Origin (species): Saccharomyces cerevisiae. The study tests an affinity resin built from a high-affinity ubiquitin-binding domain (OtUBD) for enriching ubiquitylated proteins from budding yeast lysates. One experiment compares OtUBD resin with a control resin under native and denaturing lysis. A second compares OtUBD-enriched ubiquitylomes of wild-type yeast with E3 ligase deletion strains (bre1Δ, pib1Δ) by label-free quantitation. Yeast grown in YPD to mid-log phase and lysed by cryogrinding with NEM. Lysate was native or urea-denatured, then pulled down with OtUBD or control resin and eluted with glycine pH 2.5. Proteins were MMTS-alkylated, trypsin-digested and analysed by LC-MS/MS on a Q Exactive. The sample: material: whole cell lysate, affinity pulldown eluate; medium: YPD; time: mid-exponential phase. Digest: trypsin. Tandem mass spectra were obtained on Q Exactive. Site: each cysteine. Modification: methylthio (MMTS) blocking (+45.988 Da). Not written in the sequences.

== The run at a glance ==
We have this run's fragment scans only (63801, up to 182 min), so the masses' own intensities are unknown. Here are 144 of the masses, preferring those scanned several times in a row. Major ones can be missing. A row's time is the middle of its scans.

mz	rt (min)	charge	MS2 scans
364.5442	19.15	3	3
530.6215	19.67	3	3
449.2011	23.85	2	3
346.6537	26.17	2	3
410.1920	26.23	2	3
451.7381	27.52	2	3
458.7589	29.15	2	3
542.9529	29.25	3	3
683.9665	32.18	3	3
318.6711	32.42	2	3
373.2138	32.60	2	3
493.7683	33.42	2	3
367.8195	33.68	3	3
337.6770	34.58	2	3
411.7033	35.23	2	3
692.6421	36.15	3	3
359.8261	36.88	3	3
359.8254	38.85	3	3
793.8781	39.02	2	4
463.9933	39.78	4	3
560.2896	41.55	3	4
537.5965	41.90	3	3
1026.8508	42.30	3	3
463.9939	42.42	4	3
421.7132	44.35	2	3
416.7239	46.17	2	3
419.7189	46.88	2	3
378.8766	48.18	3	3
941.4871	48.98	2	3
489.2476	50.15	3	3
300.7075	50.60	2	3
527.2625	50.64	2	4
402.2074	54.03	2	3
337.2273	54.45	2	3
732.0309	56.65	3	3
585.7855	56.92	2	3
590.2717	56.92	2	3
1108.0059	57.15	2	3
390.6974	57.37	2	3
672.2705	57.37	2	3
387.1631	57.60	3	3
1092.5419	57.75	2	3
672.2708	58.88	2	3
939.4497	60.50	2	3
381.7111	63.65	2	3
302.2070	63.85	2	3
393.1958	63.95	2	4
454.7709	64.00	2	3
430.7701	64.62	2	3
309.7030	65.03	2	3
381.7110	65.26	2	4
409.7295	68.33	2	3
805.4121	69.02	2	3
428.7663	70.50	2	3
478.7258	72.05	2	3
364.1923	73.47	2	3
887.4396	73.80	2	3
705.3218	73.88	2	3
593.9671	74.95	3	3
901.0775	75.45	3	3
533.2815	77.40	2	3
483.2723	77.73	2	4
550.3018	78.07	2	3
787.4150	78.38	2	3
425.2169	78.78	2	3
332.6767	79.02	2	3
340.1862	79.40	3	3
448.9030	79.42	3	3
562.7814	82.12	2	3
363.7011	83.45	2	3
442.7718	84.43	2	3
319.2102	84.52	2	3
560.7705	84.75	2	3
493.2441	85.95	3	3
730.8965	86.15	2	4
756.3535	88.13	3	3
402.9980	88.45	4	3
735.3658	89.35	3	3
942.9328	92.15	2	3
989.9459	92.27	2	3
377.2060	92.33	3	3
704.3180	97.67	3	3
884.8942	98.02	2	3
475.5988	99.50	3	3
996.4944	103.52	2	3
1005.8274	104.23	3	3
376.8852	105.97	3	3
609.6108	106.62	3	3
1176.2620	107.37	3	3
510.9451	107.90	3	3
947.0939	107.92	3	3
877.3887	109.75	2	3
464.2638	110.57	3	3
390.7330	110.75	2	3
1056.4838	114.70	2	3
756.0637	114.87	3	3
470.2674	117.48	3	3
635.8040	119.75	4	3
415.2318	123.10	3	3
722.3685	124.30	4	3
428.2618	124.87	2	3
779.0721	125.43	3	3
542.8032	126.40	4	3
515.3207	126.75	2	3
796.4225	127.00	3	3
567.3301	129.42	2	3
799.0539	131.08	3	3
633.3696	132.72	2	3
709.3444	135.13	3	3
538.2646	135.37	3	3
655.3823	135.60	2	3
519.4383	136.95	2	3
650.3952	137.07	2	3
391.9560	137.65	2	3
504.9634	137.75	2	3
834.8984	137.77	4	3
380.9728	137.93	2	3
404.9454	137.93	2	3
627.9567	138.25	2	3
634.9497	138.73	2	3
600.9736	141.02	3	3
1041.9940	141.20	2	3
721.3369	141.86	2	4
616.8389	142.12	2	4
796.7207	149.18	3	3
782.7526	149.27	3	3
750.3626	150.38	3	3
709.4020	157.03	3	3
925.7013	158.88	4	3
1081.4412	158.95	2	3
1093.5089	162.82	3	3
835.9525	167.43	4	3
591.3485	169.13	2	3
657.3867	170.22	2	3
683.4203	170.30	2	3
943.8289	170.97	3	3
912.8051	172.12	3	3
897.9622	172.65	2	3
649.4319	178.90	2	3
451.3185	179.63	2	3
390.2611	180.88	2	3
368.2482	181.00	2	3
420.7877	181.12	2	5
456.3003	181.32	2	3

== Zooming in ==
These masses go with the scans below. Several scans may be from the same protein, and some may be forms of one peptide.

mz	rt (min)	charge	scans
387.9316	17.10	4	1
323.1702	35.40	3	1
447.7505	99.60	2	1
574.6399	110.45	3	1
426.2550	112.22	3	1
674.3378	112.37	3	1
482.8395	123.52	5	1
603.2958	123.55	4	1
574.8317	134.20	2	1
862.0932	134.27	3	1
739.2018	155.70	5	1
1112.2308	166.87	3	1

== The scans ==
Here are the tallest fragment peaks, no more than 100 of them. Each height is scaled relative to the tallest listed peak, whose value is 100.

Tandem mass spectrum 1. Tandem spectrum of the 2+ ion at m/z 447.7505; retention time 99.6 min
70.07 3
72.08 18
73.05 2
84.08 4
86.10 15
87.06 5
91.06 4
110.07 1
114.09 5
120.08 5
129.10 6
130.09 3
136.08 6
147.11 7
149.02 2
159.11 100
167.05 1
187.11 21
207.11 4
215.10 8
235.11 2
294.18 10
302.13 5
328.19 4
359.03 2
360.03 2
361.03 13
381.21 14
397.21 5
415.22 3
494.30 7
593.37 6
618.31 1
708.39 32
Plausible peptides: {"SVDVLSFK": 0.99}
Matched peaks: {"a2": 159.11, "y6": 708.39, "b2": 187.11, "immonium V": 72.08, "immonium L/I": 86.10, "y3": 381.21, "y2": 294.18, "internal VD": 215.10, "y1": 147.11, "y4": 494.30, "y5": 593.37, "y1-H2O": 129.10, "b3": 302.13, "immonium F": 120.08, "immonium K-NH3": 84.08, "internal DVL": 328.19, "internal SF-CO": 207.11, "y1-NH3": 130.09, "internal DVLS": 415.22, "internal SF": 235.11}

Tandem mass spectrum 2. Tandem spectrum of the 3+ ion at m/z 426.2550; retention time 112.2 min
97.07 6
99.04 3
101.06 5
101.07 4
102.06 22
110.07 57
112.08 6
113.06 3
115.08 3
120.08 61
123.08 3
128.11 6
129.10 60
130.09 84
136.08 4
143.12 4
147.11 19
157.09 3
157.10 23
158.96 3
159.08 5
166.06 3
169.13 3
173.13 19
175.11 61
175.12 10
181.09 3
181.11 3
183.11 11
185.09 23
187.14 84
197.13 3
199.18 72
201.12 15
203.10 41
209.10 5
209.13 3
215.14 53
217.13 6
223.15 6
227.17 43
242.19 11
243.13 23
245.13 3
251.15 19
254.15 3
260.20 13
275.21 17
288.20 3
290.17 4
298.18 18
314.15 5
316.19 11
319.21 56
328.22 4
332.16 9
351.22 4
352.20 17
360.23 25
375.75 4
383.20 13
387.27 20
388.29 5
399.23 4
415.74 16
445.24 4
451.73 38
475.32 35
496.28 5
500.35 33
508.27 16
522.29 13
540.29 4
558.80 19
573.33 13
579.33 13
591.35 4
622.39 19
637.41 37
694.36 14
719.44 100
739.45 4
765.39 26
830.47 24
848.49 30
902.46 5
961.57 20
Plausible peptides: {"TTLLEPFSLKK": 0.99}
Matched peaks: {"y6": 719.44, "y1-NH3": 130.09, "immonium F": 120.08, "a2": 175.11, "y1-H2O": 129.10, "b2": 203.10, "y4": 475.32, "y7": 848.49, "y6^2+": 360.23, "y7-H2O": 830.47, "b2-H2O": 185.09, "immonium E": 102.06, "y8": 961.57, "y1": 147.11, "y5": 622.39, "b3-H2O": 298.18, "y2": 275.21, "y7-H2O^2+": 415.74, "b3": 316.19, "internal PFS": 332.16, "y3": 388.29, "internal PFS-H2O": 314.15, "internal TLL": 328.22, "y6-H2O^2+": 351.22}

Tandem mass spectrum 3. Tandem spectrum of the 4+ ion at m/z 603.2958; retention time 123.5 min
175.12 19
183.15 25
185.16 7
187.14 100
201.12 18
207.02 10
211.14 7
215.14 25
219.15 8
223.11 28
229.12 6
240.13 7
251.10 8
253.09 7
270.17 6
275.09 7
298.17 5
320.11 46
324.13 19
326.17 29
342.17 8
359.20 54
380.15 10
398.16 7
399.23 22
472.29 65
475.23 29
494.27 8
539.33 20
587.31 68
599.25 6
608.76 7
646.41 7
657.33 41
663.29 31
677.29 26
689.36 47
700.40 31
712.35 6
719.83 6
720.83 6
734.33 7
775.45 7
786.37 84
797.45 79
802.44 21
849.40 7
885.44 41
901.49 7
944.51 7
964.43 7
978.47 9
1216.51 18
Plausible peptides: {"DAHQFLHDHDHIFPLDLPSR": 0.99}
Matched peaks: {"y7": 797.45, "y5": 587.31, "y4": 472.29, "y3": 359.20, "y6": 700.40, "internal PLD": 326.17, "b11^2+": 677.29, "y7^2+": 399.23, "y1": 175.12, "b3": 324.13, "b10": 1216.51, "y3-NH3": 342.17, "b7": 849.40, "y8": 944.51, "b10^2+": 608.76, "b8": 964.43, "b5": 599.25, "internal LPS": 298.17}

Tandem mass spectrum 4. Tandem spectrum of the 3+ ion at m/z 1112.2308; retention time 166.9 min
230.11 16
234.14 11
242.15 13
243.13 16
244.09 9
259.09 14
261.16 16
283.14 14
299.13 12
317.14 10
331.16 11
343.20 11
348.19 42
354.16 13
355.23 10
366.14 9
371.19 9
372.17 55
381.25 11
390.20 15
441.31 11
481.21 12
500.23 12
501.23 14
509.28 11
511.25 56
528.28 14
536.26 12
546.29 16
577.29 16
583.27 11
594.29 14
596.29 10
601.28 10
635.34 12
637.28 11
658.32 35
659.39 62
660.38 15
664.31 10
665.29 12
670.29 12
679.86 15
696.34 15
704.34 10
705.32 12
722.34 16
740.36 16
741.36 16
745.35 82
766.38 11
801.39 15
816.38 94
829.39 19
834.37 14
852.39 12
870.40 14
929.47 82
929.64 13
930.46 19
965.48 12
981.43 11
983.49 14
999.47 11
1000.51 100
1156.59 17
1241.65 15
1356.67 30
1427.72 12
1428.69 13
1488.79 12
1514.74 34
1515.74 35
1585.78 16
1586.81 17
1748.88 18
Plausible peptides: {"IITLAM[Oxidation]PTTESLAEVYASADQLAIASFYNSK": 0.99}
Matched peaks: {"y9": 1000.51, "y7": 816.38, "y8": 929.47, "y6": 745.35, "b6": 659.39, "y4": 511.25, "y3": 348.19, "y5": 658.32, "y14 isotope": 1515.74, "y14": 1514.74, "y12": 1356.67, "b15": 1586.81, "b11-H2O": 1156.59, "internal ASA": 230.11, "y15": 1585.78, "y11": 1241.65, "y9-NH3": 983.49, "internal QL": 242.15, "y13": 1427.72, "y2": 234.14, "y3-NH3": 331.16, "internal AIAS": 343.20, "b4": 441.31, "internal DQ": 244.09}

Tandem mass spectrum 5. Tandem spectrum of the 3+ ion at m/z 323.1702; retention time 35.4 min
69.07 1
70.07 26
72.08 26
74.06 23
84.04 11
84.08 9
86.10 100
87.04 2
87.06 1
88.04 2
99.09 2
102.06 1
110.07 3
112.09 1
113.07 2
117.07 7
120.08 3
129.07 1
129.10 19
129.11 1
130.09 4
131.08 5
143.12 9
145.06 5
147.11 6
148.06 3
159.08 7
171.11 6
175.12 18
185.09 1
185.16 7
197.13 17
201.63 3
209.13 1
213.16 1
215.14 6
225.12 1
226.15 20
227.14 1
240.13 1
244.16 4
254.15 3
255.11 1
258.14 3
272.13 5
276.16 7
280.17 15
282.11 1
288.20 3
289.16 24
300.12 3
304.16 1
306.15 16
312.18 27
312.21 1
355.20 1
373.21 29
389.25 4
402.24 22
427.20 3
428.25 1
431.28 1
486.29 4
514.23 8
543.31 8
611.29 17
Plausible peptides: {"SGIVPSDHR": 0.99}
Matched peaks: {"immonium L/I": 86.10, "y2": 312.18, "immonium P": 70.07, "immonium V": 72.08, "y1": 175.12, "internal VP": 197.13, "y5": 611.29, "y5^2+": 306.15, "internal GI-CO": 143.12, "y4": 514.23, "internal IV-CO": 185.16, "a2": 117.07, "internal GI": 171.11, "b2": 145.06, "immonium H": 110.07, "b3": 258.14, "y3": 427.20, "immonium D": 88.04, "immonium R-NH3": 112.09, "b3-H2O": 240.13, "internal PS": 185.09, "internal IV": 213.16, "immonium R": 129.11}

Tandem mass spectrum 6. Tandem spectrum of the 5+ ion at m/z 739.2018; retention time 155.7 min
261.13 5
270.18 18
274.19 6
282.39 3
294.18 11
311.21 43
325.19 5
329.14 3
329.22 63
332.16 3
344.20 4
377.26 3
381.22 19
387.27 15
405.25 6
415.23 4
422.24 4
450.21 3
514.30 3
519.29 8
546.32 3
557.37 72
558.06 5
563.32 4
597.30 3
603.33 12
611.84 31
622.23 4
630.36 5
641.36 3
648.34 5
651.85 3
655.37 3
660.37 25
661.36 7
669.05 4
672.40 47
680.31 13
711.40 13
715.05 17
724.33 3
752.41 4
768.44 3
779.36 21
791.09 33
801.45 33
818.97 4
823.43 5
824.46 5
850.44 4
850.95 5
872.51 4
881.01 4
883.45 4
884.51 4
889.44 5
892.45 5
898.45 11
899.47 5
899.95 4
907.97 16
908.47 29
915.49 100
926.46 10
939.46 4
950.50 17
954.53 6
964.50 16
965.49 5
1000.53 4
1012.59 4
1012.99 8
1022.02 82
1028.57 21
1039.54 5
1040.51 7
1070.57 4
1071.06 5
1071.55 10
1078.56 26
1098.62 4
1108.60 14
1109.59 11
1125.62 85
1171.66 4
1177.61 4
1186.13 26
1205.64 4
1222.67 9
Plausible peptides: {"SKLPFGLVIRPYQHLYDDIDPPPLNEDGLIVR picked at isotope +2": 0.90}
Matched peaks: {"y8": 915.49, "y10": 1125.62, "y5": 557.37, "b3": 329.22, "y6": 672.40, "b3-H2O": 311.21, "b20^3+": 791.09, "y7": 801.45, "y11^2+": 611.84, "b20^2+": 1186.13, "y12^2+": 660.37, "y9": 1028.57, "internal GLV": 270.18, "b18^3+": 715.05, "y3": 387.27, "y10-NH3": 1108.60, "y11-NH3^2+": 603.33, "y8-NH3": 898.45, "y11": 1222.67, "internal PPPLN": 519.29, "internal PPPL": 405.25, "y2": 274.19, "internal PLN": 325.19, "internal PPPLNE": 648.34, "b21^3+": 823.43, "b6": 630.36, "y16^2+": 889.44, "internal LPFG": 415.23, "y11-NH3": 1205.64, "b20-NH3^2+": 1177.61, "y10^2+": 563.32, "b14^2+": 818.97, "y12-NH3^2+": 651.85, "b14^3+": 546.32}

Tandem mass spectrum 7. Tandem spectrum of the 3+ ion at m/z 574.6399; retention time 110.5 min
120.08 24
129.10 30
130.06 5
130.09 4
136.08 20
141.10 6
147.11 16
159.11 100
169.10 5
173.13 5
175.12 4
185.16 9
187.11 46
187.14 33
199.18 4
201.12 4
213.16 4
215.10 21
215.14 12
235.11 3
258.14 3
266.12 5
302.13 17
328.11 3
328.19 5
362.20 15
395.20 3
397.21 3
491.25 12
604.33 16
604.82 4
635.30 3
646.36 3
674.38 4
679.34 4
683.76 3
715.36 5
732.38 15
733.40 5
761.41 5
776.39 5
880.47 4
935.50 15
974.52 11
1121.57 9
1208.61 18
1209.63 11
Compared with scan 1, this peptide measures about 827.41 Da heavier. Recurring here: scan 1's b2, b3 and y1. Moved by the same mass: scan 1's y2 to 1121.57 (y8 here), y3 to 1208.61 (y9 here).
Plausible peptides: {"SVDVLSFK[GG]QLESQK": 0.90}
Matched peaks: {"a2": 159.11, "b2": 187.11, "y1-H2O": 129.10, "immonium F": 120.08, "internal VD": 215.10, "y9": 1208.61, "b3": 302.13, "y1": 147.11, "y5": 604.33, "y3": 362.20, "y6": 732.38, "y4": 491.25, "y7": 974.52, "y8": 1121.57, "internal VL-CO": 185.16, "b2-H2O": 169.10, "internal DVL": 328.19, "internal LS-CO": 173.13, "y6-NH3": 715.36, "y1-NH3": 130.09, "internal VL": 213.16, "internal LS": 201.12, "y9^2+": 604.82, "internal SF": 235.11, "y2-NH3": 258.14}

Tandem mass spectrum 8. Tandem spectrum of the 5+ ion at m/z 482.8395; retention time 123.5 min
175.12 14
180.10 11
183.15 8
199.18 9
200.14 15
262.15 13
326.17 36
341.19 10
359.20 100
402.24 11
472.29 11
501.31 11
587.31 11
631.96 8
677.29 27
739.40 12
The same neutral mass as scan 3, at another charge and at about the same time. Recurring here: that scan's b11^2+, y1, y3, y4 and y5.
Plausible peptides: {"DAHQFLHDHDHIFPLDLPSR": 0.90}
Matched peaks: {"y3": 359.20, "internal PLD": 326.17, "b11^2+": 677.29, "y1": 175.12, "y2": 262.15, "y4": 472.29, "y3^2+": 180.10, "y5": 587.31, "y3-H2O": 341.19}

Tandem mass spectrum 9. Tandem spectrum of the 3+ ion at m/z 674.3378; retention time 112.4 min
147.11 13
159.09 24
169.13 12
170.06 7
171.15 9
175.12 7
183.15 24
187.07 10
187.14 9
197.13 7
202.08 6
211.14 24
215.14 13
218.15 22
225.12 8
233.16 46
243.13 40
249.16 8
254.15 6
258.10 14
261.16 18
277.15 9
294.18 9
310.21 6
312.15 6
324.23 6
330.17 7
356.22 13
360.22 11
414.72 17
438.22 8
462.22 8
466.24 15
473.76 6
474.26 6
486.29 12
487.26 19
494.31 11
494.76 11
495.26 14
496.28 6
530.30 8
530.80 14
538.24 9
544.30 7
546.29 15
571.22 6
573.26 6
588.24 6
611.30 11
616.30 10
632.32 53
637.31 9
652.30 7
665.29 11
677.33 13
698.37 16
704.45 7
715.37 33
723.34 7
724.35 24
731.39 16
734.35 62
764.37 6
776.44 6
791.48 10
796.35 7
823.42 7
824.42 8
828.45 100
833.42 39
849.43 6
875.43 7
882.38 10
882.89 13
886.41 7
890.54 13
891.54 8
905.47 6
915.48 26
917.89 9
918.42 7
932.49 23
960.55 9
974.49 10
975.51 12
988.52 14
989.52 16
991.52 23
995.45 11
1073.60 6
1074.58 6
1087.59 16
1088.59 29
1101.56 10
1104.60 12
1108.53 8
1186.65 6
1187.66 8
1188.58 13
Plausible peptides: {"LFNSEK[GG]SWSPVGLEDAK": 0.90}
Matched peaks: {"y8": 828.45, "y6": 632.32, "a2": 233.16, "b6": 833.42, "y9": 915.48, "immonium W": 159.09, "y2": 218.15, "b2": 261.16, "y8^2+": 414.72, "y7": 731.39, "y1": 147.11, "y11": 1188.58, "internal PVGLED": 611.30, "y10": 1101.56, "y4": 462.22, "b5-H2O": 573.26, "internal PVGLE": 496.28, "internal PVG": 254.15}

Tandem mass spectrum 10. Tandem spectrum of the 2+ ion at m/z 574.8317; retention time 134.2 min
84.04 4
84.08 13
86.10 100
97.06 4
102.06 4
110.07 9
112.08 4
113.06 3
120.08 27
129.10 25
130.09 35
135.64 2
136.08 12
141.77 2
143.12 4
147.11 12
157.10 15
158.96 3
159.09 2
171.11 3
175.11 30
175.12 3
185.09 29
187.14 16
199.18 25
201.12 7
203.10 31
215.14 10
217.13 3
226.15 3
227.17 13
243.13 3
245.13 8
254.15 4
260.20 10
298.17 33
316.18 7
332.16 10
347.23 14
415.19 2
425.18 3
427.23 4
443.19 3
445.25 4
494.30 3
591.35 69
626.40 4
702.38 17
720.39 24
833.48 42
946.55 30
Relative to scan 2, the neutral mass is about 128.09 Da lighter. The peaks in common include scan 2's b2, b3 and y1. Moved by the same mass: scan 2's y3 to 260.20 (y2 here), y4 to 347.23 (y3 here), y5 to 494.30 (y4 here), y6 to 591.35 (y5 here), y7 to 720.39 (y6 here).
Plausible peptides: {"TTLLEPFSLK": 0.99}
Matched peaks: {"immonium L/I": 86.10, "y5": 591.35, "y7": 833.48, "y1-NH3": 130.09, "b3-H2O": 298.17, "b2": 203.10, "y8": 946.55, "a2": 175.11, "b2-H2O": 185.09, "immonium F": 120.08, "internal LL-CO": 199.18, "y1-H2O": 129.10, "y6": 720.39, "y6-H2O": 702.38, "internal TL-CO": 187.14, "y3": 347.23, "immonium K-NH3": 84.08, "internal LL": 227.17, "y1": 147.11, "y2": 260.20, "internal PFS": 332.16, "internal TL": 215.14, "internal PF": 245.13, "internal SL": 201.12, "b3": 316.18, "internal PFSL": 445.25, "immonium E-H2O": 84.04, "immonium E": 102.06, "internal LE": 243.13, "internal PF-CO": 217.13, "y4": 494.30}

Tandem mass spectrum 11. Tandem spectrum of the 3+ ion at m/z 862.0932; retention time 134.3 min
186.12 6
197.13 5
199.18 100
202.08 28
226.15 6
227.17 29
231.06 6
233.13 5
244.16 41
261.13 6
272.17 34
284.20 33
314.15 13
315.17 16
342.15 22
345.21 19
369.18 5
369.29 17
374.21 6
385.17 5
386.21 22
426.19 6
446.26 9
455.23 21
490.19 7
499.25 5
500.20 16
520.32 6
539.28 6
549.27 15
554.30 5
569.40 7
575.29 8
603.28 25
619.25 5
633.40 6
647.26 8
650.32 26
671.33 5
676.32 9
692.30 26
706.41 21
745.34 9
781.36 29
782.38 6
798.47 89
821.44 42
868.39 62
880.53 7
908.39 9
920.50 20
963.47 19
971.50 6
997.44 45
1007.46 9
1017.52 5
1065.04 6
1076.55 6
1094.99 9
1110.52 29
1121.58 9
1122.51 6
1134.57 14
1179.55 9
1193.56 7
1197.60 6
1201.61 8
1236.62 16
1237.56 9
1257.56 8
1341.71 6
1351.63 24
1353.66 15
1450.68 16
Plausible peptides: {"IIGLSEDKDYVDDSNVDFLTTPK": 0.99}
Matched peaks: {"a2": 199.18, "y7": 821.44, "y2": 244.16, "b3": 284.20, "b2": 227.17, "y12": 1351.63, "y6": 706.41, "y8": 920.50, "y3": 345.21, "y11": 1236.62, "b10": 1134.57, "y10": 1121.58, "y21^2+": 1179.55, "y4": 446.26, "y12^2+": 676.32, "b9": 971.50, "y2-H2O": 226.15, "y9-NH3": 1017.52}

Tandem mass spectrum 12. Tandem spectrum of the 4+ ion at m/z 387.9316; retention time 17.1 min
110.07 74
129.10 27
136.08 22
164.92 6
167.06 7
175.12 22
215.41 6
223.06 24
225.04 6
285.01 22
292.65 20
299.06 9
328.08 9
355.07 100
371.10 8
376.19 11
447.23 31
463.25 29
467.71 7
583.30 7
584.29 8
Plausible peptides: {"LHHNQDGYHASNR": 0.90}
Matched peaks: {"immonium H": 110.07, "y4": 447.23, "immonium Y": 136.08, "y1": 175.12, "y5^2+": 292.65, "y3": 376.19, "y5": 584.29}

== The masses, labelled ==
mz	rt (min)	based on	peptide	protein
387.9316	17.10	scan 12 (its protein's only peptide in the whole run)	LHHNQDGYHASNR	HRQ1 (rests on one peptide)
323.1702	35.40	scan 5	SGIVPSDHR	SEC24
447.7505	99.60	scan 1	SVDVLSFK	COS1 (or a close relative)
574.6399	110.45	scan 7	SVDVLSFK[GG]QLESQK	COS1 (or a close relative)
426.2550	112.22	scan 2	TTLLEPFSLKK	COS1 (or a close relative)
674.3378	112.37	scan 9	LFNSEK[GG]SWSPVGLEDAK	COS1 (or a close relative)
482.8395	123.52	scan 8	DAHQFLHDHDHIFPLDLPSR	DLD3
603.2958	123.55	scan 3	DAHQFLHDHDHIFPLDLPSR	DLD3
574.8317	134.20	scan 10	TTLLEPFSLK	COS1 (or a close relative)
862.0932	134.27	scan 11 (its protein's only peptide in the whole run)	IIGLSEDKDYVDDSNVDFLTTPK	PPM2 (rests on one peptide)
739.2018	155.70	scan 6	SKLPFGLVIRPYQHLYDDIDPPPLNEDGLIVR picked at isotope +2	SEC24
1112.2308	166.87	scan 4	IITLAM[Oxidation]PTTESLAEVYASADQLAIASFYNSK	SEC24

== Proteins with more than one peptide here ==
- Scans 1, 2, 7, 9 and 10: 5 peptides of Protein COS1 (COS1, P53822). These scans cover residues 11-24, 157-167 and 200-216 of its 381 residues. Each could also come from a close relative.
- Scans 4, 5 and 6: 3 peptides of Protein transport protein SEC24 (SEC24, P40482). These scans cover residues 199-230, 628-658 and 725-733 of its 926 residues.